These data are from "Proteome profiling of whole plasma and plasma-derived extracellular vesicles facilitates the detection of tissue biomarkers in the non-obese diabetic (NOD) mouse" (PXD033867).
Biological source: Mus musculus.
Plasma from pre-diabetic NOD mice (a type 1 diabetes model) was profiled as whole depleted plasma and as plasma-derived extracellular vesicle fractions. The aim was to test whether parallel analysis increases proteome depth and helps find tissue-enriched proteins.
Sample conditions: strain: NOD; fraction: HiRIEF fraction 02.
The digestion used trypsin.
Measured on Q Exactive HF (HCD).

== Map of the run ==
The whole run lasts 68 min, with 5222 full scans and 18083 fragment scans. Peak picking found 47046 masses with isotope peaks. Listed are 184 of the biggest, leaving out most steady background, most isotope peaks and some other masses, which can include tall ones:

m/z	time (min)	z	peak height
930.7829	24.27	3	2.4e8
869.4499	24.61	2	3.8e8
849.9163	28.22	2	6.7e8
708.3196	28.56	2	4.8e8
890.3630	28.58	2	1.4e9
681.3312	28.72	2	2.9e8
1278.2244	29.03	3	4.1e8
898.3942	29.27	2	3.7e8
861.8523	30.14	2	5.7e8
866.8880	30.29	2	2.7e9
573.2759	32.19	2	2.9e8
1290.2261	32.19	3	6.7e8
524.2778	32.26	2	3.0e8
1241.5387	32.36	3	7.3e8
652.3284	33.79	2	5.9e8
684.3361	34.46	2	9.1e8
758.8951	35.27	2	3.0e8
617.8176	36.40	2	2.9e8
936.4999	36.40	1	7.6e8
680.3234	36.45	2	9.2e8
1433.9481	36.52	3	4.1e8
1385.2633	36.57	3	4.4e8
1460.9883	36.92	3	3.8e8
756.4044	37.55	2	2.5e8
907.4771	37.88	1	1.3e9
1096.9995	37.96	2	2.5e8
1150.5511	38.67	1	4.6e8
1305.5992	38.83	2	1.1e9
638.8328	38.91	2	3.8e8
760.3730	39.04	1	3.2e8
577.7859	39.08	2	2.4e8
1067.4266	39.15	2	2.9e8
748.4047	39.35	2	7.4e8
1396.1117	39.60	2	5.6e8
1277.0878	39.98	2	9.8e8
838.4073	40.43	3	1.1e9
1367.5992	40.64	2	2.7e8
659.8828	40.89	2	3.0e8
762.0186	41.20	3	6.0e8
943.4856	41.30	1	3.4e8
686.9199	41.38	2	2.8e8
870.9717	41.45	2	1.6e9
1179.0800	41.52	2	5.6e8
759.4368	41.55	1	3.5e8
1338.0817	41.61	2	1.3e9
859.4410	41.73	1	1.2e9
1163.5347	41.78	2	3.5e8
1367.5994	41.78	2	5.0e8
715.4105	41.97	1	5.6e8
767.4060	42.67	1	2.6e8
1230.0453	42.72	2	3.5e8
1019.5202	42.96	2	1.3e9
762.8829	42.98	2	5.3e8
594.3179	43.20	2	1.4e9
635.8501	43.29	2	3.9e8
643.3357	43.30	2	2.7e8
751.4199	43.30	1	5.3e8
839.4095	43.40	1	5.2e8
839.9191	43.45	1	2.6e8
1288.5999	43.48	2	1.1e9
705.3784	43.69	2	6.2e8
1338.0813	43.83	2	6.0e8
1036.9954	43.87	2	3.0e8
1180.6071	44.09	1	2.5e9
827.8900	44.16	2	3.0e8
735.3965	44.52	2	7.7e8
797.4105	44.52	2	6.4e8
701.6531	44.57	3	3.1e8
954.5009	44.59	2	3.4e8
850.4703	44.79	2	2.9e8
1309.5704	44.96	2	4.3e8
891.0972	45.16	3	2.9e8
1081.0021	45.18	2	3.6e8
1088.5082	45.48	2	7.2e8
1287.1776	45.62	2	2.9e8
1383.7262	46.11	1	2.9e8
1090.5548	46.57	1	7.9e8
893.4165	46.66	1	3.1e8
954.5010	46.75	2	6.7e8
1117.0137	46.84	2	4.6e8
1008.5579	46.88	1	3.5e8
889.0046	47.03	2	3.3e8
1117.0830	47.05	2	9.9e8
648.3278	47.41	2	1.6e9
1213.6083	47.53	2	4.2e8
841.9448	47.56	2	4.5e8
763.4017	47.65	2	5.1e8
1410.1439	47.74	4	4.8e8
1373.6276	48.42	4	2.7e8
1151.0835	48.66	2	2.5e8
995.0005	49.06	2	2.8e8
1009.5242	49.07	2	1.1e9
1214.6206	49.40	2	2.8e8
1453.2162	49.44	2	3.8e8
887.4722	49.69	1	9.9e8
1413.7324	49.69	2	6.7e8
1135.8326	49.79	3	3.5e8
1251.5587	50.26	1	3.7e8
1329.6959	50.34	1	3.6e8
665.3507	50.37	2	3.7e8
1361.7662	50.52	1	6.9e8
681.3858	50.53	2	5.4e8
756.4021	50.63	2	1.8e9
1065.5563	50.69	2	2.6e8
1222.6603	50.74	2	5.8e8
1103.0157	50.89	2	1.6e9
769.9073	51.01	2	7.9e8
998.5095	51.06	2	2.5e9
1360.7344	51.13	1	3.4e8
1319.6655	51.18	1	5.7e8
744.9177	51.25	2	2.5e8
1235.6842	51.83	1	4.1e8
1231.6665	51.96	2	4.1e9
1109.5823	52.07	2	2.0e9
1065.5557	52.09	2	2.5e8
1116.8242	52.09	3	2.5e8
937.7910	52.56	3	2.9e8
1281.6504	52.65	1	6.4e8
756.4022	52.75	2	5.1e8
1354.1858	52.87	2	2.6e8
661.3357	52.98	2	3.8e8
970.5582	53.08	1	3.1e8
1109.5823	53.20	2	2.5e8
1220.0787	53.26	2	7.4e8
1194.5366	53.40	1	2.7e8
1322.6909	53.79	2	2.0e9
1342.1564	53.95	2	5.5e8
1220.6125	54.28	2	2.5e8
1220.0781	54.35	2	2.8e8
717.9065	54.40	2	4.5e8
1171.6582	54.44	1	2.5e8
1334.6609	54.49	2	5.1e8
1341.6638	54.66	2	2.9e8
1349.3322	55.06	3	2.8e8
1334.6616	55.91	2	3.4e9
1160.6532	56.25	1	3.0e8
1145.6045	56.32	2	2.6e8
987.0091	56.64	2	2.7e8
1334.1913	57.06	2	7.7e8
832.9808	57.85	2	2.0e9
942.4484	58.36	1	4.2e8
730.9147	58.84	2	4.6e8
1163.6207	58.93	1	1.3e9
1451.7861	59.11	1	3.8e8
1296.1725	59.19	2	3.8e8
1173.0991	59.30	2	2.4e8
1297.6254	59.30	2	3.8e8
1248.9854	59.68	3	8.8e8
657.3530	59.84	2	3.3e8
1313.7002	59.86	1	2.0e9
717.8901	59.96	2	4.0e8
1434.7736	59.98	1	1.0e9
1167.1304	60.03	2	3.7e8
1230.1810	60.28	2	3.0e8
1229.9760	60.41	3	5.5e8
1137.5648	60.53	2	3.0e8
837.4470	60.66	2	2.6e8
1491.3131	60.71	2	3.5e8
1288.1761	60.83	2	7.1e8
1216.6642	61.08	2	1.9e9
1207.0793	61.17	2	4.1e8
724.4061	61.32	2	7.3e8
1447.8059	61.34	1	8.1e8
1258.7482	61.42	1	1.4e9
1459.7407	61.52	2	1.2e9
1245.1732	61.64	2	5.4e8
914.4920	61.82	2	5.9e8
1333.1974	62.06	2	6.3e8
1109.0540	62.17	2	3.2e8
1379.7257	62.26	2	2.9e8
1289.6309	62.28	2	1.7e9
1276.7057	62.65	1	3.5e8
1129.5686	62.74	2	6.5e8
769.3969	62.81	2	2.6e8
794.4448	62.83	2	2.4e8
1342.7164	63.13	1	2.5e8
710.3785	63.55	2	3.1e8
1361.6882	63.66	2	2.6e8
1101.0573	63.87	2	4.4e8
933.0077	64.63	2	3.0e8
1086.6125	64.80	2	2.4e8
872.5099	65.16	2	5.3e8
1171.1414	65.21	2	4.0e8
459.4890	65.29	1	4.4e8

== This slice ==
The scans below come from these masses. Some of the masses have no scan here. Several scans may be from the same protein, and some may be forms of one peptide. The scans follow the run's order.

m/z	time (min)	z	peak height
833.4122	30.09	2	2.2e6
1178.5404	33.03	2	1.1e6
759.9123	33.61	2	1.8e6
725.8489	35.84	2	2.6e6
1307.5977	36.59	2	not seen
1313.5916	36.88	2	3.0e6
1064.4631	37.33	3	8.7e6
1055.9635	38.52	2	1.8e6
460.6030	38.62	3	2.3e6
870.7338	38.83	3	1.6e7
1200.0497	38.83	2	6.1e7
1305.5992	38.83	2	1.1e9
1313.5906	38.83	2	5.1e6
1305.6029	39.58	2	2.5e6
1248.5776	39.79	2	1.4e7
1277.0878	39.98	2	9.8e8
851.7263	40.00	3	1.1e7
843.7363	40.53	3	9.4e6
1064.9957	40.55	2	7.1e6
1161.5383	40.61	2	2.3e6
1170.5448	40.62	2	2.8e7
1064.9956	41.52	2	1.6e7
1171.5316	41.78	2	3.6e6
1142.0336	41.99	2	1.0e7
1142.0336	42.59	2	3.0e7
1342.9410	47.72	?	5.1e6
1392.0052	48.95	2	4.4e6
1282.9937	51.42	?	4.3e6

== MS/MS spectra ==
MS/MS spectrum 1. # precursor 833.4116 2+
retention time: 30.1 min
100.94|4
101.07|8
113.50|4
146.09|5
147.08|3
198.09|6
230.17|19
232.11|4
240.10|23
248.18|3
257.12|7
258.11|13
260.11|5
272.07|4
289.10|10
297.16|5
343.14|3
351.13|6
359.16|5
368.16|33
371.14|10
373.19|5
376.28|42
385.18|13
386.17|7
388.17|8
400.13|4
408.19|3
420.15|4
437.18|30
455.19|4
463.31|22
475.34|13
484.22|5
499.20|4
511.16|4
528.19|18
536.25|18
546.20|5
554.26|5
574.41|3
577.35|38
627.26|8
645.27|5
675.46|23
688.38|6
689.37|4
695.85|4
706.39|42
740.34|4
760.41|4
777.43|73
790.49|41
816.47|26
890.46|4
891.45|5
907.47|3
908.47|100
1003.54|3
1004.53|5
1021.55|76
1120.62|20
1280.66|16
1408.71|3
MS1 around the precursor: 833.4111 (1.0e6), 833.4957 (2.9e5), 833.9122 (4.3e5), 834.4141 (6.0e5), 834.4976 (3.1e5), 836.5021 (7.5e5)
Peaks accounted for:
mz,ion
376.28,y1
463.31,y2
577.35,y3
706.39,y4
777.43,y5
908.47,y6
1021.55,y7
1120.62,y8
1280.66,y9
1408.71,y10
258.11,b2
386.17,b3
546.20,b4
645.27,b5
688.38,y4-H2O
689.37,y4-NH3
760.41,y5-NH3
890.46,y6-H2O
891.45,y6-NH3
1003.54,y7-H2O
1004.53,y7-NH3
695.85,y10-H2O++
240.10,b2-H2O
368.16,b3-H2O
528.19,b4-H2O
627.26,b5-H2O
740.34,b6-H2O
232.11,int(C[Carbamidomethyl]V-CO)
257.12,int(QQ)
260.11,int(C[Carbamidomethyl]V)
289.10,int(QC[Carbamidomethyl])
373.19,int(C[Carbamidomethyl]VI)
388.17,int(QC[Carbamidomethyl]V)
101.07,Imm-Q
230.17,cleaved tag
Interpretation: EQQC[Carbamidomethyl]VIMAENSK[TMT6plex] (very strong, 99%)
Source protein: Plasminogen (Plg, P20918)

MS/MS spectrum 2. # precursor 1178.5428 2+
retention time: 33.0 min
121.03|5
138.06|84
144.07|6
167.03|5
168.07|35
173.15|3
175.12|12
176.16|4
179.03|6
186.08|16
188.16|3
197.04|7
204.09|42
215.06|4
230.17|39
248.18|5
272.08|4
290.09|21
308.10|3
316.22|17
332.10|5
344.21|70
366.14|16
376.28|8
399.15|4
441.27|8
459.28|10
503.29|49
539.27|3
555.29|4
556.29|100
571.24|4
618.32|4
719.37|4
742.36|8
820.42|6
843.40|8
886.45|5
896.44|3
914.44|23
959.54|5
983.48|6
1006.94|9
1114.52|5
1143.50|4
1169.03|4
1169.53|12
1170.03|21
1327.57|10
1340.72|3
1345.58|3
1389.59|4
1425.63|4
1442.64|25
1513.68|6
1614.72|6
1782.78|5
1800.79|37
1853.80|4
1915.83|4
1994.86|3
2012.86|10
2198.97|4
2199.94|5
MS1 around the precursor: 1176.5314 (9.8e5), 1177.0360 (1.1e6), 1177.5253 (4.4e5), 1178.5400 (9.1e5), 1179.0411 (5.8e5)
Peaks accounted for:
mz,ion
175.12,y1
503.29,y4
618.32,y5
719.37,y6
820.42,y7
983.48,y8
1345.58,y10
1442.64,y11
1513.68,y12
1614.72,y13
1800.79,y15
1915.83,y16
2012.86,y17
1006.94,y17++
344.21,b1
441.27,b2
556.29,b3
742.36,b5
843.40,b6
914.44,b7
1853.80,b14
1327.57,y10-H2O
1782.78,y15-H2O
1994.86,y17-H2O
539.27,b3-NH3
896.44,b7-H2O
316.22,a1
886.45,a7
1169.53,parent-H2O++
1170.03,parent-NH3++
399.15,int(PDGE)
571.24,int(PDGETA)
230.17,cleaved tag
Interpretation: [TMT6plex]-NPDGETAPW[Oxidation]C[Carbamidomethyl]YTTDSQLR (strong, 90%)
Source protein: Plasminogen (Plg, P20918)

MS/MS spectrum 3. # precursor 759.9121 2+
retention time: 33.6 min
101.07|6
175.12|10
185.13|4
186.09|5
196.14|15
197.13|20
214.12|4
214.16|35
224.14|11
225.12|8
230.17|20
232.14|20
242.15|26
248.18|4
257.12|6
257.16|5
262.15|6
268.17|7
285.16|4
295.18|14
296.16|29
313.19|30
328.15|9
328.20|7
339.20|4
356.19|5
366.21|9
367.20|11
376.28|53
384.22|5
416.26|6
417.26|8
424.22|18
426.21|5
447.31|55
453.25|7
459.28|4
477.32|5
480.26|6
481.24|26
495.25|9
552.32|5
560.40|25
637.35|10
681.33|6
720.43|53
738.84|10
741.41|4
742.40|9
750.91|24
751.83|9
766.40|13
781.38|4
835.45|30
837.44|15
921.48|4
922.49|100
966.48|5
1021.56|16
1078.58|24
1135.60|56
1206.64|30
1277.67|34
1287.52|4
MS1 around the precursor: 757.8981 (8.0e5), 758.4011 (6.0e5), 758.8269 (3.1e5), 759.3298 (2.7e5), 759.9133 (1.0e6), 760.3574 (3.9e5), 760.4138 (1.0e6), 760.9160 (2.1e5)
Peaks accounted for:
mz,ion
376.28,y1
447.31,y2
560.40,y3
720.43,y4
835.45,y5
922.49,y6
1021.56,y7
1078.58,y8
1135.60,y9
1206.64,y10
1277.67,y11
242.15,b2
313.19,b3
384.22,b4
224.14,b2-H2O
225.12,b2-NH3
295.18,b3-H2O
296.16,b3-NH3
366.21,b4-H2O
367.20,b4-NH3
424.22,b5-NH3
480.26,b6-H2O
481.24,b6-NH3
781.38,b9-H2O
101.07,a1
214.16,a2
750.91,parent-H2O++
185.13,int(LA)
186.09,int(AGG)
214.12,int(GGV)
257.12,int(AAGG)
285.16,int(AGGV)
230.17,cleaved tag
Interpretation: QLAAGGVSDC[Carbamidomethyl]LAK[TMT6plex] (very strong, 99%)
Source protein: Plasminogen (Plg, P20918)

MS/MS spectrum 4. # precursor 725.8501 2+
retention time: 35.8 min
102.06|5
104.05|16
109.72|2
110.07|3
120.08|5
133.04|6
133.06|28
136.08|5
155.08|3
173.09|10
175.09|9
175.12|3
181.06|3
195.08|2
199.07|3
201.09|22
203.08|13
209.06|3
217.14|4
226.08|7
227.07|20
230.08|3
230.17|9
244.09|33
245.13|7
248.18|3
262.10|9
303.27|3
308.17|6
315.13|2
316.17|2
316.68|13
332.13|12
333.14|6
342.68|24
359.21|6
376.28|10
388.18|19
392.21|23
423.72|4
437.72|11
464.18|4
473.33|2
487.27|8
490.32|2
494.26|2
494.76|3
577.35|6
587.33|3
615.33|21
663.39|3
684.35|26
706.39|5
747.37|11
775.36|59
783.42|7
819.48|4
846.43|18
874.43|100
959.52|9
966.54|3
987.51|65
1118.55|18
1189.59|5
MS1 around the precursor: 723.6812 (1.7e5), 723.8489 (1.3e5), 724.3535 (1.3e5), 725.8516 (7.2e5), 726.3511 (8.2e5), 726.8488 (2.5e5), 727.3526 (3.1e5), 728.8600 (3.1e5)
Peaks accounted for:
mz,ion
133.06,y1
262.10,y2
333.14,y3
464.18,y4
359.21,b1
487.27,b2
615.33,b3
775.36,b4
874.43,b5
987.51,b6
1118.55,b7
1189.59,b8
244.09,y2-H2O
315.13,y3-H2O
587.33,a3
747.37,a4
846.43,a5
959.52,a6
173.09,int(AE-CO)
175.09,int(MA-CO)
201.09,int(AE)
203.08,int(MA)
217.14,int(IM-CO)
245.13,int(IM)
316.17,int(IMA)
332.13,int(MAE)
102.06,Imm-E
104.05,Imm-M
133.04,Imm-C(cam)
230.17,cleaved tag
Interpretation: [TMT6plex]-EQQC[Carbamidomethyl]VIMAEN (very strong, 99%)
Source protein: Plasminogen (Plg, P20918)

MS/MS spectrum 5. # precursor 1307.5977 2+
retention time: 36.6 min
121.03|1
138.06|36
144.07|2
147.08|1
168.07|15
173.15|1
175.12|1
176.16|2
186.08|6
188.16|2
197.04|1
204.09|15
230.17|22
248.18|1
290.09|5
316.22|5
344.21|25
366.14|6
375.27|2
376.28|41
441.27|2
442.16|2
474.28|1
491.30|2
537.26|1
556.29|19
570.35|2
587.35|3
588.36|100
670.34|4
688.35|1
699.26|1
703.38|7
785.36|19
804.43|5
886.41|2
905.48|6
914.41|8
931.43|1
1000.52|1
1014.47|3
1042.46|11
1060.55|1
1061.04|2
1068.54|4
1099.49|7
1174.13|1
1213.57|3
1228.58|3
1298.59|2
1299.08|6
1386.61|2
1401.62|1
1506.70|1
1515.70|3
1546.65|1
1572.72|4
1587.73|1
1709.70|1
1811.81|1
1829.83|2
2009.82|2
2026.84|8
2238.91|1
Peaks accounted for:
mz,ion
376.28,y1
491.30,y2
588.36,y3
703.38,y4
804.43,y5
905.48,y6
1068.54,y7
1228.58,y8
1515.70,y10
1572.72,y11
1829.83,y13
344.21,b1
441.27,b2
556.29,b3
670.34,b4
785.36,b5
914.41,b6
1042.46,b7
1099.49,b8
1386.61,b10
1546.65,b11
1709.70,b12
2026.84,b15
2238.91,b17
474.28,y2-NH3
570.35,y3-H2O
1401.62,y9-NH3
1811.81,y13-H2O
2009.82,b15-NH3
316.22,a1
886.41,a6
1014.47,a7
1298.59,parent-H2O++
1299.08,parent-NH3++
442.16,int(PDND)
699.26,int(PDNDEQ)
230.17,cleaved tag
Interpretation: [TMT6plex]-NPDNDEQGPW[Trp->Kynurenin]C[Carbamidomethyl]YTTDPDK[TMT6plex] (strong, 90%)
Source protein: Plasminogen (Plg, P20918)

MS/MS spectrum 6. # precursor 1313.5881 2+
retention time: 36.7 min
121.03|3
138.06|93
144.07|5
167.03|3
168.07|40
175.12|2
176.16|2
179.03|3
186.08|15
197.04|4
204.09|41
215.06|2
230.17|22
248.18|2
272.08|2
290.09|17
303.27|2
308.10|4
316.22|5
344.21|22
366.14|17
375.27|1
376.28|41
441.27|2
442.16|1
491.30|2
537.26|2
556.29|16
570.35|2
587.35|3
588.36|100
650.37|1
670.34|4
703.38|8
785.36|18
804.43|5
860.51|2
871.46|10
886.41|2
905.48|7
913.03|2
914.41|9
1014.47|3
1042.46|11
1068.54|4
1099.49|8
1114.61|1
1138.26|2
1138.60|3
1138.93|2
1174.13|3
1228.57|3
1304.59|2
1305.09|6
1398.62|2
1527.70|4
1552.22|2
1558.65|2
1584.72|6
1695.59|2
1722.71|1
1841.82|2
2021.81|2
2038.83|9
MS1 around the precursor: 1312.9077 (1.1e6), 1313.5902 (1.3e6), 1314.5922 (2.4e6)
Compared with scan 5, this peptide measures about 11.98 Da heavier. Recurring here: that scan's y1, y2, y3, y4, y5, y6, y7 and y8. Shifted by that mass: scan 5's b10 to 1398.62, b11 to 1558.65, b15 to 2038.83, y10 to 1527.70, y11 to 1584.72.
Peaks accounted for:
mz,ion
376.28,y1
491.30,y2
588.36,y3
703.38,y4
804.43,y5
905.48,y6
1068.54,y7
1228.57,y8
1527.70,y10
1584.72,y11
1841.82,y13
344.21,b1
441.27,b2
556.29,b3
670.34,b4
785.36,b5
914.41,b6
1042.46,b7
1099.49,b8
1398.62,b10
1558.65,b11
2038.83,b15
570.35,y3-H2O
2021.81,b15-NH3
316.22,a1
886.41,a6
1014.47,a7
1304.59,parent-H2O++
1305.09,parent-NH3++
442.16,int(PDND)
230.17,cleaved tag
Interpretation: [TMT6plex]-NPDNDEQGPW[Oxidation]C[Carbamidomethyl]YTTDPDK[TMT6plex] (weak, 60%) / [TMT6plex]-NPDNDEQGP[Oxidation]WC[Carbamidomethyl]YTTDPDK[TMT6plex] (very weak, 10%)
Localization is not certain.
Source protein: Plasminogen (Plg, P20918), if the peptide is right

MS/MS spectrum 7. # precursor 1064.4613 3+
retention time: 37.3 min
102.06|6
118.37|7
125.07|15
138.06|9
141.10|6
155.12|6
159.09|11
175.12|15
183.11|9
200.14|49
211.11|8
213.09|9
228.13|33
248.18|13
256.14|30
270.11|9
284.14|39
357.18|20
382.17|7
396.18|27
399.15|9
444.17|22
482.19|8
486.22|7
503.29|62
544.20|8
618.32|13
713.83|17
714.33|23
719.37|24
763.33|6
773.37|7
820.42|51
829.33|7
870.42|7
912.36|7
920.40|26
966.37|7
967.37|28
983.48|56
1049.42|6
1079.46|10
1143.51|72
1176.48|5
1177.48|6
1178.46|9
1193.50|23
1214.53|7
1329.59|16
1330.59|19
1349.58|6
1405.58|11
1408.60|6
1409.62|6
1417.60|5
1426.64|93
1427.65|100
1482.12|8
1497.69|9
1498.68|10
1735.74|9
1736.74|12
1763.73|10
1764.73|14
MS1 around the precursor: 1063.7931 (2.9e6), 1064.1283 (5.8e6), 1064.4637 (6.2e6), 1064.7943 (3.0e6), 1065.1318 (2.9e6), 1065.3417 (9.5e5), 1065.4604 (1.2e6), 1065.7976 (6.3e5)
Compared with scan 2, this peptide measures about 835.29 Da heavier. Shared peaks include scan 2's y1, y4, y5, y6, y7 and y8.
Peaks accounted for:
mz,ion
175.12,y1
503.29,y4
618.32,y5
719.37,y6
820.42,y7
983.48,y8
1143.51,y9
1329.59,y10
1426.64,y11
713.83,y11++
1497.69,y12
1409.62,y11-NH3
1408.60,y23-NH3++
270.11,int(PDG)
399.15,int(PDGE)
444.17,int(PWC[Carbamidomethyl])
102.06,Imm-E
159.09,Imm-W
714.33,y11++ iso1
1330.59,y10 iso1
1427.65,y11 iso1
1498.68,y12 iso1
Interpretation: [TMT6plex]-EENYC[Carbamidomethyl]RNPDGETAPWC[Carbamidomethyl]YTTDSQLR (strong, 90%)
Source protein: Plasminogen (Plg, P20918)

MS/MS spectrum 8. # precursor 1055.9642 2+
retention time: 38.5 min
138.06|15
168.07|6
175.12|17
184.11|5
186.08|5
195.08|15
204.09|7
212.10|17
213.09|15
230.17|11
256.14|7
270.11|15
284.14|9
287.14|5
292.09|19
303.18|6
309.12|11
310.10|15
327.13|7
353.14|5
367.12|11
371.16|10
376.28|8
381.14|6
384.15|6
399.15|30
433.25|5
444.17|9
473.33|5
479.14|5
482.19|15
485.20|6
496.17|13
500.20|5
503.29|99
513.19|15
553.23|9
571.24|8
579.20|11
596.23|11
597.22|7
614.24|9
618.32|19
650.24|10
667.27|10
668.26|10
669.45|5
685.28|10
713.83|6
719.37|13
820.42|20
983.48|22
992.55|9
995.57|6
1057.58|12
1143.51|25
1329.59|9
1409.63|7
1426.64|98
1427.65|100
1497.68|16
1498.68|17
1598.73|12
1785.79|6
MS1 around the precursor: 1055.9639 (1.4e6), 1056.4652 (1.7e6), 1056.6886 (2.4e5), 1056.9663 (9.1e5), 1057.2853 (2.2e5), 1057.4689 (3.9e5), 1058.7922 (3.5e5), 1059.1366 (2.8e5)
Against scan 2, the neutral mass is about 245.16 Da lighter. The peaks in common include that scan's y1, y4, y5, y6, y7 and y8.
Peaks accounted for:
mz,ion
175.12,y1
503.29,y4
618.32,y5
719.37,y6
820.42,y7
983.48,y8
1143.51,y9
1329.59,y10
1426.64,y11
713.83,y11++
1497.68,y12
1598.73,y13
212.10,b2
327.13,b3
384.15,b4
513.19,b5
614.24,b6
685.28,b7
1409.63,y11-NH3
195.08,b2-NH3
309.12,b3-H2O
310.10,b3-NH3
367.12,b4-NH3
496.17,b5-NH3
596.23,b6-H2O
597.22,b6-NH3
667.27,b7-H2O
668.26,b7-NH3
184.11,a2
485.20,a5
213.09,int(PD)
256.14,int(PW-CO)
270.11,int(PDG)
284.14,int(PW)
399.15,int(PDGE)
444.17,int(PWC[Carbamidomethyl])
500.20,int(PDGET)
571.24,int(PDGETA)
1427.65,y11 iso1
1498.68,y12 iso1
Interpretation: NPDGETAPWC[Carbamidomethyl]YTTDSQLR (very strong, 99%)
Source protein: Plasminogen (Plg, P20918)

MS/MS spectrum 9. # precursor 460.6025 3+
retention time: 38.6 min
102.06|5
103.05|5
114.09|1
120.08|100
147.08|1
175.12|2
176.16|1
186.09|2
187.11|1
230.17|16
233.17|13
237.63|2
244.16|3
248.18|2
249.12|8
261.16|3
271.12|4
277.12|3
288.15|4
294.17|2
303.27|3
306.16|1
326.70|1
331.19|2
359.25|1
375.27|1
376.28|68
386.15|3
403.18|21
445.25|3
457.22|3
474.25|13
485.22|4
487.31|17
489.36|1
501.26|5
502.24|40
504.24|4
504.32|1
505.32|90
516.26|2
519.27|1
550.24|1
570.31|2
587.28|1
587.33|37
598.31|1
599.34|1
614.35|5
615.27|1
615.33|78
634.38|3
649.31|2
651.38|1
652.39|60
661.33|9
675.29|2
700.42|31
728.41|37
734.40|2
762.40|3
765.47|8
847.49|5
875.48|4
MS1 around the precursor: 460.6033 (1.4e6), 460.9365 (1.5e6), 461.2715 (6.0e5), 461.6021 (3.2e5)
Peaks accounted for:
mz,ion
376.28,y1
505.32,y2
652.39,y3
326.70,y3++
765.47,y4
288.15,b2
403.18,b3
502.24,b4
615.33,b5
728.41,b6
875.48,b7
359.25,y1-NH3
487.31,y2-H2O
244.16,y2-H2O++
634.38,y3-H2O
271.12,b2-NH3
386.15,b3-NH3
485.22,b4-NH3
598.31,b5-NH3
474.25,a4
587.33,a5
700.42,a6
847.49,a7
233.17,int(LF-CO)
249.12,int(FE-CO)
261.16,int(LF)
277.12,int(FE)
102.06,Imm-E
120.08,Imm-F
230.17,cleaved tag
Interpretation: MRDVILFEK[TMT6plex] (very strong, 99%)
Source protein: Plasminogen (Plg, P20918)

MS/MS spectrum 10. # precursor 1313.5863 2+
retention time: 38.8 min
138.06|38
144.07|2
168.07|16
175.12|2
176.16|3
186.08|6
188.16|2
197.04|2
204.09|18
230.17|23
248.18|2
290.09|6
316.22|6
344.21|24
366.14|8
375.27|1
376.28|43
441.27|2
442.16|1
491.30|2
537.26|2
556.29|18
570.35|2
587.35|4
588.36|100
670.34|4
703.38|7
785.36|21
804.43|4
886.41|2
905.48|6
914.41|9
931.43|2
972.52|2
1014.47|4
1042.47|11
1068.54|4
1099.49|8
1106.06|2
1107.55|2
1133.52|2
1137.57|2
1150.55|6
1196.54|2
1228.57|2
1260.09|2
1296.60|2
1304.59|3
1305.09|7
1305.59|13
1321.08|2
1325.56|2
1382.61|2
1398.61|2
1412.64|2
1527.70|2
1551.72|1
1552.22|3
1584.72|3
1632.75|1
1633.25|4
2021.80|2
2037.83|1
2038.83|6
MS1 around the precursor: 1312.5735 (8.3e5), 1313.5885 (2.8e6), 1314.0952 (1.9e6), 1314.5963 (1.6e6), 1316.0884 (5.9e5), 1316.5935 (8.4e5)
Compared with scan 5, the neutral mass is about 11.98 Da heavier. The peaks in common include scan 5's y1, y2, y3, y4, y5, y6, y7 and y8. Moved by the same mass: scan 5's b10 to 1398.61, b15 to 2038.83, y10 to 1527.70, y11 to 1584.72.
Peaks accounted for:
mz,ion
376.28,y1
491.30,y2
588.36,y3
703.38,y4
804.43,y5
905.48,y6
1068.54,y7
1228.57,y8
1527.70,y10
1584.72,y11
344.21,b1
441.27,b2
556.29,b3
670.34,b4
785.36,b5
914.41,b6
1042.47,b7
1099.49,b8
1196.54,b9
1398.61,b10
2038.83,b15
570.35,y3-H2O
1412.64,y9-H2O
2021.80,b15-NH3
316.22,a1
886.41,a6
1014.47,a7
1304.59,parent-H2O++
1305.09,parent-NH3++
442.16,int(PDND)
230.17,cleaved tag
1305.59,parent-NH3++ iso1
Interpretation: [TMT6plex]-NPDNDEQGPW[Oxidation]C[Carbamidomethyl]YTTDPDK[TMT6plex] (strong, 90%)
Source protein: Plasminogen (Plg, P20918)

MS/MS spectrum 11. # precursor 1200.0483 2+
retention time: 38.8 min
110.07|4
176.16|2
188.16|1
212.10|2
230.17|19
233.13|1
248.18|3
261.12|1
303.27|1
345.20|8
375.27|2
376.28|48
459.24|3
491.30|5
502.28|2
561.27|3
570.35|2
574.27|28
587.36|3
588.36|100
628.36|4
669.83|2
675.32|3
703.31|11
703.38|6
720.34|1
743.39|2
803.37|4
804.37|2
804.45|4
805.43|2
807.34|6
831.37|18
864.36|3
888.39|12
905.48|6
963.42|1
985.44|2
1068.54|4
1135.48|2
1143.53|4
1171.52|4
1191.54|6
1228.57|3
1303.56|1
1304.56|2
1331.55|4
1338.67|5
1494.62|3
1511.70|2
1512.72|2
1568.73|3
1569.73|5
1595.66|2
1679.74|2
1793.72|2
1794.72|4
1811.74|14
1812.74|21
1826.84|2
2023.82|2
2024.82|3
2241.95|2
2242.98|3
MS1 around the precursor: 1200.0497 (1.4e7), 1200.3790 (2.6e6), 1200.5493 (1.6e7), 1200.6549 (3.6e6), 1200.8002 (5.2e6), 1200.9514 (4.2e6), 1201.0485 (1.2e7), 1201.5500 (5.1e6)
Relative to scan 5, the neutral mass is about 215.10 Da lighter. Shared peaks include that scan's y1, y2, y3, y4, y6, y7 and y8. Shifted by that mass: that scan's b10 to 1171.52 (b8 here), b11 to 1331.55 (b9 here), b12 to 1494.62 (b10 here), b15 to 1811.74 (b13 here), b17 to 2023.82 (b15 here).
Peaks accounted for:
mz,ion
376.28,y1
491.30,y2
588.36,y3
703.38,y4
905.48,y6
1068.54,y7
1228.57,y8
1511.70,y10
1568.73,y11
345.20,b1
459.24,b2
574.27,b3
703.31,b4
831.37,b5
888.39,b6
985.44,b7
1171.52,b8
1331.55,b9
1494.62,b10
1595.66,b11
1811.74,b13
2023.82,b15
570.35,y3-H2O
1793.72,b13-H2O
1794.72,b13-NH3
675.32,a4
803.37,a5
1143.53,a8
1303.56,a9
1191.54,parent-NH3++
230.17,cleaved tag
1304.56,a9 iso1
1512.72,y10 iso1
1569.73,y11 iso1
1812.74,b13 iso1
2024.82,b15 iso1
Interpretation: [TMT6plex]-DNDEQGPWC[Carbamidomethyl]YTTDPDK[TMT6plex] (very strong, 99%)
Source protein: Plasminogen (Plg, P20918)

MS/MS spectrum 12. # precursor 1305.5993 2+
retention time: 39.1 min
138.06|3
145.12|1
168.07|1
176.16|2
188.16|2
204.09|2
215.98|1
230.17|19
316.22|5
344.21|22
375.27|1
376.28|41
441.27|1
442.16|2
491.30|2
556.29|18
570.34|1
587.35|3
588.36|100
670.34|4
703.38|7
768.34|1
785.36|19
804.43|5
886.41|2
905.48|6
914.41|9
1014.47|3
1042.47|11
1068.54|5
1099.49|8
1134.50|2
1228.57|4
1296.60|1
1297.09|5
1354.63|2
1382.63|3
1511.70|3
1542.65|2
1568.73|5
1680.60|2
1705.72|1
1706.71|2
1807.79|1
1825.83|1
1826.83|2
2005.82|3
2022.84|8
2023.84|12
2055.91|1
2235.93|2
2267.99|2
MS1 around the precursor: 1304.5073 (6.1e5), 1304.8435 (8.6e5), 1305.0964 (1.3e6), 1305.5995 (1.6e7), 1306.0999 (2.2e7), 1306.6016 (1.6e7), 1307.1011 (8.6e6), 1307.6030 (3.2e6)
Against scan 5, this peptide measures about 4.00 Da lighter. Recurring here: scan 5's y1, y2, y3, y4, y5, y6, y7 and y8. Moved by the same mass: scan 5's b10 to 1382.63, b11 to 1542.65, b12 to 1705.72, b15 to 2022.84, y10 to 1511.70.
Peaks accounted for:
mz,ion
376.28,y1
491.30,y2
588.36,y3
703.38,y4
804.43,y5
905.48,y6
1068.54,y7
1228.57,y8
1511.70,y10
1568.73,y11
1825.83,y13
344.21,b1
441.27,b2
556.29,b3
670.34,b4
785.36,b5
914.41,b6
1042.47,b7
1099.49,b8
1382.63,b10
1542.65,b11
1705.72,b12
2022.84,b15
570.34,y3-H2O
768.34,b5-NH3
2005.82,b15-NH3
316.22,a1
886.41,a6
1014.47,a7
1354.63,a10
1296.60,parent-H2O++
1297.09,parent-NH3++
442.16,int(PDND)
230.17,cleaved tag
1706.71,b12 iso1
1826.83,y13 iso1
2023.84,b15 iso1
Interpretation: [TMT6plex]-NPDNDEQGPWC[Carbamidomethyl]YTTDPDK[TMT6plex] (very strong, 99%)
Source protein: Plasminogen (Plg, P20918)

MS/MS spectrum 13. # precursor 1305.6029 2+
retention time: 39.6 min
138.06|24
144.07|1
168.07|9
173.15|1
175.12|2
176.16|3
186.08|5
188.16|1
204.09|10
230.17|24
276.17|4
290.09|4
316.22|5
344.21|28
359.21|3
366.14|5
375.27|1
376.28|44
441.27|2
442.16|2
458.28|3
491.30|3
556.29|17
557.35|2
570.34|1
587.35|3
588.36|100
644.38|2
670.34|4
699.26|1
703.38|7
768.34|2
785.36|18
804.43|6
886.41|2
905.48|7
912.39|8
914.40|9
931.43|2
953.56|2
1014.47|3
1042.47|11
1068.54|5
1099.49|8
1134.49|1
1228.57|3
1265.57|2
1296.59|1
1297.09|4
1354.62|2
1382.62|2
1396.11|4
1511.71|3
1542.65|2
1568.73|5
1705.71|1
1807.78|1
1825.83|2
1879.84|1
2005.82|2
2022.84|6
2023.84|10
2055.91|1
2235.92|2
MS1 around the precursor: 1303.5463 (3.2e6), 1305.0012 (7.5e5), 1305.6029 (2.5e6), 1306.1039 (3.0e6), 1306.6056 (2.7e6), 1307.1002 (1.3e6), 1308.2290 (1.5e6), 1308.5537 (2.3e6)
The same precursor as scan 12. Recurring here: scan 12's y4, y5, y6, y7, y8, y10, y11 and y13.
Peaks accounted for:
mz,ion
376.28,y1
491.30,y2
588.36,y3
703.38,y4
804.43,y5
905.48,y6
1068.54,y7
1228.57,y8
1511.71,y10
1568.73,y11
1825.83,y13
344.21,b1
441.27,b2
556.29,b3
670.34,b4
785.36,b5
914.40,b6
1042.47,b7
1099.49,b8
1382.62,b10
1542.65,b11
1705.71,b12
2022.84,b15
570.34,y3-H2O
768.34,b5-NH3
2005.82,b15-NH3
316.22,a1
886.41,a6
1014.47,a7
1354.62,a10
1296.59,parent-H2O++
1297.09,parent-NH3++
442.16,int(PDND)
699.26,int(PDNDEQ)
230.17,cleaved tag
2023.84,b15 iso1
Interpretation: [TMT6plex]-NPDNDEQGPWC[Carbamidomethyl]YTTDPDK[TMT6plex] (very strong, 99%)
Source protein: Plasminogen (Plg, P20918)

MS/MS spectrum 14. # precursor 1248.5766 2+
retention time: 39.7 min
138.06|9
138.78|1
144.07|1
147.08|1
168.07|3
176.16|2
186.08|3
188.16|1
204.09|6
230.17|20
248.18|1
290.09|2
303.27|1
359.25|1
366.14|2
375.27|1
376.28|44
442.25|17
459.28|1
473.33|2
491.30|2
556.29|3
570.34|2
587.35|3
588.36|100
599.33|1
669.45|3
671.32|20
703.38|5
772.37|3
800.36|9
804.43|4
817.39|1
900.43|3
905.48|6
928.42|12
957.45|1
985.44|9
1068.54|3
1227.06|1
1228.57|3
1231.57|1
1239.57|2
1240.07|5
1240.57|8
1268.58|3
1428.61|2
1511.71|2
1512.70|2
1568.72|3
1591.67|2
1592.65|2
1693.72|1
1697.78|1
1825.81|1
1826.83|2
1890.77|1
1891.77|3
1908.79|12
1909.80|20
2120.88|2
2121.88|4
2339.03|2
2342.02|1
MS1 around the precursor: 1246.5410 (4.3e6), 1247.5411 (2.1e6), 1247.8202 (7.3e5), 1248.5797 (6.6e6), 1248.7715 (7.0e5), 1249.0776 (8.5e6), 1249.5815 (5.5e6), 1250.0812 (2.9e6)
Against scan 11, the neutral mass is about 97.06 Da heavier. Shared peaks include scan 11's y2, y3, y4, y6, y7, y8, y10 and y11. Shifted by that mass: that scan's b1 to 442.25 (b2 here), b2 to 556.29 (b3 here), b3 to 671.32 (b4 here), b4 to 800.36 (b5 here), b5 to 928.42 (b6 here).
Peaks accounted for:
mz,ion
376.28,y1
491.30,y2
588.36,y3
703.38,y4
804.43,y5
905.48,y6
1068.54,y7
1228.57,y8
1511.71,y10
1568.72,y11
1825.81,y13
442.25,b2
556.29,b3
671.32,b4
800.36,b5
928.42,b6
985.44,b7
1268.58,b9
1428.61,b10
1591.67,b11
1908.79,b14
2120.88,b16
359.25,y1-NH3
570.34,y3-H2O
1890.77,b14-H2O
1891.77,b14-NH3
772.37,a5
900.43,a6
957.45,a7
1239.57,parent-H2O++
1240.07,parent-NH3++
230.17,cleaved tag
1240.57,parent-NH3++ iso1
1826.83,y13 iso1
1909.80,b14 iso1
2121.88,b16 iso1
Interpretation: [TMT6plex]-PDNDEQGPWC[Carbamidomethyl]YTTDPDK[TMT6plex] (very strong, 99%)
Source protein: Plasminogen (Plg, P20918)

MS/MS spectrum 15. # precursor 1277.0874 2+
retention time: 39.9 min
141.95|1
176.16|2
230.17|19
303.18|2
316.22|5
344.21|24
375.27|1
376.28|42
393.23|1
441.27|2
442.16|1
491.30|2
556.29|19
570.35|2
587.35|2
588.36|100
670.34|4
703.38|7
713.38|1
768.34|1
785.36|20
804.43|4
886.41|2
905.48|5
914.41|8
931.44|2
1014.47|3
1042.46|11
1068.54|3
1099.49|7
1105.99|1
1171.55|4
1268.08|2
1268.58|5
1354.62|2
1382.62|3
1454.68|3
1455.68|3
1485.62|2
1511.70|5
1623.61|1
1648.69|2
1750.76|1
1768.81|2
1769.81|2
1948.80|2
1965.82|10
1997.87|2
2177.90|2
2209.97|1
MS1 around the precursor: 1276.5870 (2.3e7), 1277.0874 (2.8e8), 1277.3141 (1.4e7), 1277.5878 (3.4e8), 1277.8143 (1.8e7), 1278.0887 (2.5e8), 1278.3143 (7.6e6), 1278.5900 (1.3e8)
Relative to scan 12, the neutral mass is about 57.02 Da lighter. The peaks in common include that scan's b10, y1, y2, y3, y4, y5, y6 and y7. Moved by the same mass: that scan's b11 to 1485.62, b12 to 1648.69, b15 to 1965.82, y8 to 1171.55, y10 to 1454.68.
Peaks accounted for:
mz,ion
376.28,y1
491.30,y2
588.36,y3
703.38,y4
804.43,y5
905.48,y6
1068.54,y7
1171.55,y8
1454.68,y10
1511.70,y11
1768.81,y13
1997.87,y15
2209.97,y17
344.21,b1
441.27,b2
556.29,b3
670.34,b4
785.36,b5
914.41,b6
1042.46,b7
1099.49,b8
1382.62,b10
1485.62,b11
1648.69,b12
1965.82,b15
2177.90,b17
570.35,y3-H2O
768.34,b5-NH3
1948.80,b15-NH3
316.22,a1
886.41,a6
1014.47,a7
1354.62,a10
1268.08,parent-H2O++
1268.58,parent-NH3++
442.16,int(PDND)
230.17,cleaved tag
1455.68,y10 iso1
1769.81,y13 iso1
Interpretation: [TMT6plex]-NPDNDEQGPWCYTTDPDK[TMT6plex] (very strong, 99%)
Source protein: Plasminogen (Plg, P20918)

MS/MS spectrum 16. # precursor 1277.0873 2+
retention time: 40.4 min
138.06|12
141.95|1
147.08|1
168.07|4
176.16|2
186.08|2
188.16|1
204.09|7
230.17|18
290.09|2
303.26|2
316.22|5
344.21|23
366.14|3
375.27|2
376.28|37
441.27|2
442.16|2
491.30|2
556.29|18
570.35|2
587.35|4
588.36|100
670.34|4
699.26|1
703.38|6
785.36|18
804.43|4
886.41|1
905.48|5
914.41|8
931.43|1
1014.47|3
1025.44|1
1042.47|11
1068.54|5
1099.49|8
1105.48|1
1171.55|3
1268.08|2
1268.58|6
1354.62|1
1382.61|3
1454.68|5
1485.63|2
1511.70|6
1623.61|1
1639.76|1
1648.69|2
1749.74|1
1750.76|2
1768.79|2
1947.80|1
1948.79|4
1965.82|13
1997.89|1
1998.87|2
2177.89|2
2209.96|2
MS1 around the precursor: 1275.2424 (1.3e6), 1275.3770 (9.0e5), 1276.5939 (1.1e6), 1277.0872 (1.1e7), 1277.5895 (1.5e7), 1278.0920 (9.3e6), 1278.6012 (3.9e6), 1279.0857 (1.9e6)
The same precursor as scan 15. Shared peaks include scan 15's y5, y6, y7, y8, y10, y11, y15 and y17.
Peaks accounted for:
mz,ion
376.28,y1
491.30,y2
588.36,y3
703.38,y4
804.43,y5
905.48,y6
1068.54,y7
1171.55,y8
1454.68,y10
1511.70,y11
1639.76,y12
1997.89,y15
2209.96,y17
1105.48,y17++
344.21,b1
441.27,b2
556.29,b3
670.34,b4
785.36,b5
914.41,b6
1042.47,b7
1099.49,b8
1382.61,b10
1485.63,b11
1648.69,b12
1749.74,b13
1965.82,b15
2177.89,b17
570.35,y3-H2O
1025.44,b7-NH3
1947.80,b15-H2O
1948.79,b15-NH3
316.22,a1
886.41,a6
1014.47,a7
1354.62,a10
1268.08,parent-H2O++
1268.58,parent-NH3++
442.16,int(PDND)
699.26,int(PDNDEQ)
230.17,cleaved tag
1750.76,b13 iso1
Interpretation: [TMT6plex]-NPDNDEQGPWCYTTDPDK[TMT6plex] (very strong, 99%)
Source protein: Plasminogen (Plg, P20918)

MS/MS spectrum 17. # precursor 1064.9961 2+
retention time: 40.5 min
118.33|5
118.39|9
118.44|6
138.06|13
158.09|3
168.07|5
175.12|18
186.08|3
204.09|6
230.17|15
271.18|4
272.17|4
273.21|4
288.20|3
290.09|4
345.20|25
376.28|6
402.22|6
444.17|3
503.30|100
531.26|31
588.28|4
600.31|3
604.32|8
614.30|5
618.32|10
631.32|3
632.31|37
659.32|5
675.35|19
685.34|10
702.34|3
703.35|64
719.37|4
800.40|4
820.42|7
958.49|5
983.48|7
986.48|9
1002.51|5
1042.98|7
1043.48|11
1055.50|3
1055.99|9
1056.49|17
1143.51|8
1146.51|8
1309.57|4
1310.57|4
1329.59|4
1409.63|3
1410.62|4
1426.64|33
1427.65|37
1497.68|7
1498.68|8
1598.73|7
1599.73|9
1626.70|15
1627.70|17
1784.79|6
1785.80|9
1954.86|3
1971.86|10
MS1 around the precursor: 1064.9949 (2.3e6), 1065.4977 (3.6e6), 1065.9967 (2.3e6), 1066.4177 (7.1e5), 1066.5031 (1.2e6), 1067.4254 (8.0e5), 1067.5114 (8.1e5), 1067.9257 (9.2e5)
Compared with scan 8, the neutral mass is about 18.06 Da heavier. Recurring here: that scan's y6, y7, y8, y9, y10, y11, y12 and y13. Moved by the same mass: scan 8's b3 to 345.20 (b1 here), b4 to 402.22 (b2 here), b5 to 531.26 (b3 here), b6 to 632.31 (b4 here), b7 to 703.35 (b5 here).
Peaks accounted for:
mz,ion
175.12,y1
288.20,y2
503.30,y4
618.32,y5
719.37,y6
820.42,y7
983.48,y8
1143.51,y9
1329.59,y10
1426.64,y11
1497.68,y12
1598.73,y13
1784.79,y15
345.20,b1
402.22,b2
531.26,b3
632.31,b4
703.35,b5
800.40,b6
986.48,b7
1146.51,b8
1309.57,b9
1410.62,b10
1626.70,b12
1954.86,b15
158.09,y1-NH3
271.18,y2-NH3
600.31,y5-H2O
702.34,y6-NH3
1409.63,y11-NH3
614.30,b4-H2O
685.34,b5-H2O
604.32,a4
675.35,a5
958.49,a7
1055.99,parent-H2O++
444.17,int(PWC[Carbamidomethyl])
230.17,cleaved tag
1056.49,parent-H2O++ iso1
1310.57,b9 iso1
1427.65,y11 iso1
1498.68,y12 iso1
1599.73,y13 iso1
1627.70,b12 iso1
1785.80,y15 iso1
Interpretation: [TMT6plex]-DGETAPWC[Carbamidomethyl]YTTDSQLR (very strong, 99%)
Source protein: Plasminogen (Plg, P20918)

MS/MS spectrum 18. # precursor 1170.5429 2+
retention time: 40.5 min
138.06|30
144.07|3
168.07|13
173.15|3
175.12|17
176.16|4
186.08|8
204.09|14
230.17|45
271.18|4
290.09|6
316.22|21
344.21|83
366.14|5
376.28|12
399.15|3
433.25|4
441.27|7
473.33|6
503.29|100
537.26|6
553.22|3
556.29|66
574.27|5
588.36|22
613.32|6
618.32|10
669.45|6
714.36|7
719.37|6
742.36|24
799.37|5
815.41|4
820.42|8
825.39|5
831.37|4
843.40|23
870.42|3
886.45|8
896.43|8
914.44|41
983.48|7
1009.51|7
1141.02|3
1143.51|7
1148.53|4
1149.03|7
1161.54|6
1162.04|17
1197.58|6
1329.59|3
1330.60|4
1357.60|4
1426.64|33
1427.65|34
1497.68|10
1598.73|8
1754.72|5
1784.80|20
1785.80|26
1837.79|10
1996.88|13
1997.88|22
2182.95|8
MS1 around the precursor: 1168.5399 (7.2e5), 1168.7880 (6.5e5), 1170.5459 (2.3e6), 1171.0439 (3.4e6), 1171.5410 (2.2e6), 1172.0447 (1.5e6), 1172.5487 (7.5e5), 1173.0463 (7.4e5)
Compared with scan 8, the neutral mass is about 229.16 Da heavier. Recurring here: that scan's y6, y7, y8, y9, y10, y11, y12 and y13. Moved by the same mass: that scan's b2 to 441.27, b3 to 556.29, b4 to 613.32, b5 to 742.36, b6 to 843.40.
Peaks accounted for:
mz,ion
175.12,y1
503.29,y4
618.32,y5
719.37,y6
820.42,y7
983.48,y8
1143.51,y9
1329.59,y10
1426.64,y11
1497.68,y12
1598.73,y13
1784.80,y15
1996.88,y17
344.21,b1
441.27,b2
556.29,b3
613.32,b4
742.36,b5
843.40,b6
914.44,b7
1197.58,b9
1357.60,b10
1837.79,b14
271.18,y2-NH3
825.39,b6-H2O
896.43,b7-H2O
316.22,a1
714.36,a5
815.41,a6
886.45,a7
1161.54,parent-H2O++
1162.04,parent-NH3++
399.15,int(PDGE)
230.17,cleaved tag
1330.60,y10 iso1
1427.65,y11 iso1
1785.80,y15 iso1
1997.88,y17 iso1
Interpretation: [TMT6plex]-NPDGETAPWC[Carbamidomethyl]YTTDSQLR (very strong, 99%)
Source protein: Plasminogen (Plg, P20918)

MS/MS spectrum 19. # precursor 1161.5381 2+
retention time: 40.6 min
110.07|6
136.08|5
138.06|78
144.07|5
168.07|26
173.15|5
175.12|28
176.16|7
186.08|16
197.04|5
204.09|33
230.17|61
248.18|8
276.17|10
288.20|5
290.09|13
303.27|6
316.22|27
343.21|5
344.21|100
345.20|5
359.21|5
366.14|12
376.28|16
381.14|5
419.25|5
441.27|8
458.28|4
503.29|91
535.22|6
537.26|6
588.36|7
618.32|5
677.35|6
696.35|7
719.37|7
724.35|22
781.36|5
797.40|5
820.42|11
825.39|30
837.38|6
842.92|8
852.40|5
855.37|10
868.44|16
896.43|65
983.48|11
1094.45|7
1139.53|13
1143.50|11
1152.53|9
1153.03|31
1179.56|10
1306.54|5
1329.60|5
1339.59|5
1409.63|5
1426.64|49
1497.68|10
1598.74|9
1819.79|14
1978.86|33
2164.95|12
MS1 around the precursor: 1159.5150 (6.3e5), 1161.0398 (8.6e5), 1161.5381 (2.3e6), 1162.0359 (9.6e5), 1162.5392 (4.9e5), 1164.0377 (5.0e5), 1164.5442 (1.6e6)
Against scan 18, this peptide measures about 18.01 Da lighter. Shared peaks include that scan's y6, y7, y8, y9, y10, y11, y12 and y13. Shifted by that mass: that scan's b5 to 724.35, b6 to 825.39, b7 to 896.43, b9 to 1179.56, b10 to 1339.59.
Peaks accounted for:
mz,ion
175.12,y1
288.20,y2
503.29,y4
618.32,y5
719.37,y6
820.42,y7
983.48,y8
1143.50,y9
1329.60,y10
1426.64,y11
1497.68,y12
1598.74,y13
1978.86,y17
344.21,b1
441.27,b2
724.35,b5
825.39,b6
896.43,b7
1179.56,b9
1339.59,b10
1819.79,b14
316.22,a1
696.35,a5
797.40,a6
868.44,a7
1152.53,parent-H2O++
1153.03,parent-NH3++
381.14,int(PD[Dehydrated]GE)
136.08,Imm-Y
230.17,cleaved tag
Interpretation: [TMT6plex]-NPD[Dehydrated]GETAPWC[Carbamidomethyl]YTTDSQLR (moderate, 65%) / [TMT6plex]-NPDGE[Dehydrated]TAPWC[Carbamidomethyl]YTTDSQLR (very weak, 25%)
Localization is not certain.
Source protein: Plasminogen (Plg, P20918)

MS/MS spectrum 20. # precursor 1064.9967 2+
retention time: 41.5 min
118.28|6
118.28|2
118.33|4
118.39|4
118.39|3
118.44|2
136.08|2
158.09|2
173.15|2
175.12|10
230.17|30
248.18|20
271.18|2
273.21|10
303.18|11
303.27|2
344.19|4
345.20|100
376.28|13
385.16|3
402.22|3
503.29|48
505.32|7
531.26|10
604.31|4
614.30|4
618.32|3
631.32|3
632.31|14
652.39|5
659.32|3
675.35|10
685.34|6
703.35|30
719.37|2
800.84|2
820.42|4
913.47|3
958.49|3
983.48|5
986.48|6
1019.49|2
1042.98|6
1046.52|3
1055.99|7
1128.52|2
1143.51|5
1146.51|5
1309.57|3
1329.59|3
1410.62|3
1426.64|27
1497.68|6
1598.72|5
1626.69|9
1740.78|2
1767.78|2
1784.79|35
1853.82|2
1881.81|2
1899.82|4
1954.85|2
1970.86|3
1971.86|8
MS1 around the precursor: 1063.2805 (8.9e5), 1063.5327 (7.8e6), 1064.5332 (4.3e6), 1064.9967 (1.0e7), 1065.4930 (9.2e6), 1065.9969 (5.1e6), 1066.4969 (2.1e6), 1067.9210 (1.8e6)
The same precursor as scan 17. Shared peaks include that scan's y7, y8, y9, y10, y11, y12, y13 and y15.
Peaks accounted for:
mz,ion
175.12,y1
503.29,y4
618.32,y5
719.37,y6
820.42,y7
983.48,y8
1143.51,y9
1329.59,y10
1426.64,y11
1497.68,y12
1598.72,y13
1784.79,y15
345.20,b1
402.22,b2
531.26,b3
632.31,b4
703.35,b5
986.48,b7
1146.51,b8
1309.57,b9
1410.62,b10
1626.69,b12
1954.85,b15
158.09,y1-NH3
271.18,y2-NH3
1767.78,y15-NH3
614.30,b4-H2O
685.34,b5-H2O
604.31,a4
675.35,a5
958.49,a7
1055.99,parent-H2O++
136.08,Imm-Y
230.17,cleaved tag
Interpretation: [TMT6plex]-DGETAPWC[Carbamidomethyl]YTTDSQLR (very strong, 99%)
Source protein: Plasminogen (Plg, P20918)

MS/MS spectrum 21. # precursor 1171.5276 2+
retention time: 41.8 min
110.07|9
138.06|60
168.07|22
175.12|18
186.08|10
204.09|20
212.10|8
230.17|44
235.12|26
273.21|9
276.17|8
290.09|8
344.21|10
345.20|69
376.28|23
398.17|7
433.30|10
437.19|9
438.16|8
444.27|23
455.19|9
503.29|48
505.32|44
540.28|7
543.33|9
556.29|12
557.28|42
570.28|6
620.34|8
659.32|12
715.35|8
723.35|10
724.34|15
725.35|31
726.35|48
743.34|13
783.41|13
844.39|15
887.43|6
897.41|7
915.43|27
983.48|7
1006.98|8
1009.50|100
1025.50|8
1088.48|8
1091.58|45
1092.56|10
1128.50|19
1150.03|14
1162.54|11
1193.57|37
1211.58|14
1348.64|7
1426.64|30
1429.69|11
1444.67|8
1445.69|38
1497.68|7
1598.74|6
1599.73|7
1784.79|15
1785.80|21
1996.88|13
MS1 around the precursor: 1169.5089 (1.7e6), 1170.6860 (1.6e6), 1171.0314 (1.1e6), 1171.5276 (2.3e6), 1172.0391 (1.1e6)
Peaks accounted for:
mz,ion
175.12,y1
503.29,y4
983.48,y8
1426.64,y11
1497.68,y12
1598.74,y13
1784.79,y15
1996.88,y17
345.20,b1
557.28,b3
743.34,b5
844.39,b6
915.43,b7
897.41,b7-H2O
715.35,a5
887.43,a7
230.17,cleaved tag
1599.73,y13 iso1
1785.80,y15 iso1
Interpretation: [TMT6plex]-N[Deamidated]PDGETAPWC[Carbamidomethyl]YTTDSQLR as its M+1 isotope (strong, 85%)
Source protein: Plasminogen (Plg, P20918)

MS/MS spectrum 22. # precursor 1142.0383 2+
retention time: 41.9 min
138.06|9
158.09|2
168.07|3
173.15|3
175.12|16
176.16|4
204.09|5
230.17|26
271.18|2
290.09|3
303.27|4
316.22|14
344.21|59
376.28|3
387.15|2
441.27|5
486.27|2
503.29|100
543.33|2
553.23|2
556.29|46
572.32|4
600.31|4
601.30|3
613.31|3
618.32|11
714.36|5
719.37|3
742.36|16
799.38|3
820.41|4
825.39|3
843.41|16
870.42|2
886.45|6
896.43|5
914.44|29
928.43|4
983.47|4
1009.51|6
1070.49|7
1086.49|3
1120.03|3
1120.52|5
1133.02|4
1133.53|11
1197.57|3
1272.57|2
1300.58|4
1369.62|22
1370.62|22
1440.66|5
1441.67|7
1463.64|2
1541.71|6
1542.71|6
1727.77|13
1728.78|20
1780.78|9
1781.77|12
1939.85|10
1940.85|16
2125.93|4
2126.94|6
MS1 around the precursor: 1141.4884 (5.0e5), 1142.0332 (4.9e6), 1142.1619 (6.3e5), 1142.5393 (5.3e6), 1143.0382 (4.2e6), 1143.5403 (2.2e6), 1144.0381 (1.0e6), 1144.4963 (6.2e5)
Relative to scan 18, this peptide measures about 57.01 Da lighter. The peaks in common include that scan's b7, b9, y1, y4, y5, y6, y7 and y8. Shifted by that mass: scan 18's b10 to 1300.58, b14 to 1780.78, y9 to 1086.49, y10 to 1272.57, y11 to 1369.62.
Peaks accounted for:
mz,ion
175.12,y1
503.29,y4
618.32,y5
719.37,y6
820.41,y7
983.47,y8
1086.49,y9
1272.57,y10
1369.62,y11
1440.66,y12
1541.71,y13
1727.77,y15
1939.85,y17
344.21,b1
441.27,b2
556.29,b3
613.31,b4
742.36,b5
843.41,b6
914.44,b7
1197.57,b9
1300.58,b10
1463.64,b11
1780.78,b14
158.09,y1-NH3
271.18,y2-NH3
486.27,y4-NH3
600.31,y5-H2O
601.30,y5-NH3
825.39,b6-H2O
896.43,b7-H2O
316.22,a1
714.36,a5
886.45,a7
1133.02,parent-H2O++
1133.53,parent-NH3++
387.15,int(PWC)
230.17,cleaved tag
1370.62,y11 iso1
1441.67,y12 iso1
1542.71,y13 iso1
1728.78,y15 iso1
1781.77,b14 iso1
1940.85,y17 iso1
Interpretation: [TMT6plex]-NPDGETAPWCYTTDSQLR (very strong, 99%)
Source protein: Plasminogen (Plg, P20918)

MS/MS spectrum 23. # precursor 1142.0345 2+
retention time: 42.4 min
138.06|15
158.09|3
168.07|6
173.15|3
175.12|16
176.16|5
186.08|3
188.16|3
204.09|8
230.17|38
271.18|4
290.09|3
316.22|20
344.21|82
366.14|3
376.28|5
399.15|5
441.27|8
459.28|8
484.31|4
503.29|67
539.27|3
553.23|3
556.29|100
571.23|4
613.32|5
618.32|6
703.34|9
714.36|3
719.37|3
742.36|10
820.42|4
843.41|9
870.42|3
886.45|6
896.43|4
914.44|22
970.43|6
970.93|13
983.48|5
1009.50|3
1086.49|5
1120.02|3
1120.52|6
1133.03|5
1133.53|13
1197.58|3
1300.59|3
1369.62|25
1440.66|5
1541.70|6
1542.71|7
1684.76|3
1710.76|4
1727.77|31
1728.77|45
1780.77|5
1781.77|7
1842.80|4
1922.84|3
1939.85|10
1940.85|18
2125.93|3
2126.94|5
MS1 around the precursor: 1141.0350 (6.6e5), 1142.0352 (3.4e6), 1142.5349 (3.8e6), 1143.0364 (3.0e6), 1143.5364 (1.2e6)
The same precursor as scan 22. Shared peaks include scan 22's y7, y8, y9, y11, y12, y13, y15 and y17.
Peaks accounted for:
mz,ion
175.12,y1
503.29,y4
618.32,y5
719.37,y6
820.42,y7
983.48,y8
1086.49,y9
1369.62,y11
1440.66,y12
1541.70,y13
1727.77,y15
1842.80,y16
1939.85,y17
970.43,y17++
344.21,b1
441.27,b2
556.29,b3
613.32,b4
742.36,b5
843.41,b6
914.44,b7
1197.58,b9
1300.59,b10
1780.77,b14
158.09,y1-NH3
271.18,y2-NH3
539.27,b3-NH3
896.43,b7-H2O
316.22,a1
714.36,a5
886.45,a7
1133.03,parent-H2O++
1133.53,parent-NH3++
399.15,int(PDGE)
571.23,int(PDGETA)
230.17,cleaved tag
970.93,y17++ iso1
1542.71,y13 iso1
1728.77,y15 iso1
1781.77,b14 iso1
1940.85,y17 iso1
Interpretation: [TMT6plex]-NPDGETAPWCYTTDSQLR (very strong, 99%)
Source protein: Plasminogen (Plg, P20918)

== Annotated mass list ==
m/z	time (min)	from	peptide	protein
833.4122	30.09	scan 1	EQQC[Carbamidomethyl]VIMAENSK[TMT6plex]	Plg
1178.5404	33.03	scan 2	[TMT6plex]-NPDGETAPW[Oxidation]C[Carbamidomethyl]YTTDSQLR	Plg
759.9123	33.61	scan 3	QLAAGGVSDC[Carbamidomethyl]LAK[TMT6plex]	Plg
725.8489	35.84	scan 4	[TMT6plex]-EQQC[Carbamidomethyl]VIMAEN	Plg
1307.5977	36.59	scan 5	[TMT6plex]-NPDNDEQGPW[Trp->Kynurenin]C[Carbamidomethyl]YTTDPDK[TMT6plex]	Plg
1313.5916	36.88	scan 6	[TMT6plex]-NPDNDEQGPW[Oxidation]C[Carbamidomethyl]YTTDPDK[TMT6plex] (uncertain)	Plg, if the peptide is right
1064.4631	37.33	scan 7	[TMT6plex]-EENYC[Carbamidomethyl]RNPDGETAPWC[Carbamidomethyl]YTTDSQLR	Plg
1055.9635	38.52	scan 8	NPDGETAPWC[Carbamidomethyl]YTTDSQLR	Plg
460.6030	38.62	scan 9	MRDVILFEK[TMT6plex]	Plg
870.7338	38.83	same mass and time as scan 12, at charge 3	[TMT6plex]-NPDNDEQGPWC[Carbamidomethyl]YTTDPDK[TMT6plex]	Plg
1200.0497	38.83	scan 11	[TMT6plex]-DNDEQGPWC[Carbamidomethyl]YTTDPDK[TMT6plex]	Plg
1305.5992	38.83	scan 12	[TMT6plex]-NPDNDEQGPWC[Carbamidomethyl]YTTDPDK[TMT6plex]	Plg
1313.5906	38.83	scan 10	[TMT6plex]-NPDNDEQGPW[Oxidation]C[Carbamidomethyl]YTTDPDK[TMT6plex]	Plg
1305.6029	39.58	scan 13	[TMT6plex]-NPDNDEQGPWC[Carbamidomethyl]YTTDPDK[TMT6plex]	Plg
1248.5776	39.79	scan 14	[TMT6plex]-PDNDEQGPWC[Carbamidomethyl]YTTDPDK[TMT6plex]	Plg
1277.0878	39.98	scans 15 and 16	[TMT6plex]-NPDNDEQGPWCYTTDPDK[TMT6plex]	Plg
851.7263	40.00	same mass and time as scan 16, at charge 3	[TMT6plex]-NPDNDEQGPWCYTTDPDK[TMT6plex]	Plg
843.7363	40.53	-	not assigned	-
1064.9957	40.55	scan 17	[TMT6plex]-DGETAPWC[Carbamidomethyl]YTTDSQLR	Plg
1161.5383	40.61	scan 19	[TMT6plex]-NPD[Dehydrated]GETAPWC[Carbamidomethyl]YTTDSQLR (site uncertain)	Plg
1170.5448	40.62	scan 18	[TMT6plex]-NPDGETAPWC[Carbamidomethyl]YTTDSQLR	Plg
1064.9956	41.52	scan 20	[TMT6plex]-DGETAPWC[Carbamidomethyl]YTTDSQLR	Plg
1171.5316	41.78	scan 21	[TMT6plex]-N[Deamidated]PDGETAPWC[Carbamidomethyl]YTTDSQLR as its M+1 isotope	Plg
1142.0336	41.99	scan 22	[TMT6plex]-NPDGETAPWCYTTDSQLR	Plg
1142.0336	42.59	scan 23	[TMT6plex]-NPDGETAPWCYTTDSQLR	Plg
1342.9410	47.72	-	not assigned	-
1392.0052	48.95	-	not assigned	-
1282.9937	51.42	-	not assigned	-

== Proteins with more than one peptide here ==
- Scans 1, 2, 3, 4, 5, 7, 8, 9, 10, 11, 12, 13, 14, 15, 16, 17, 18, 19, 20, 21, 22 and 23: 10 peptides of Plasminogen (Plg, P20918). These scans cover residues 40-52, 70-81, 88-96, 154-171 and 320-343 of its 812 residues. Scan 6 may belong here too.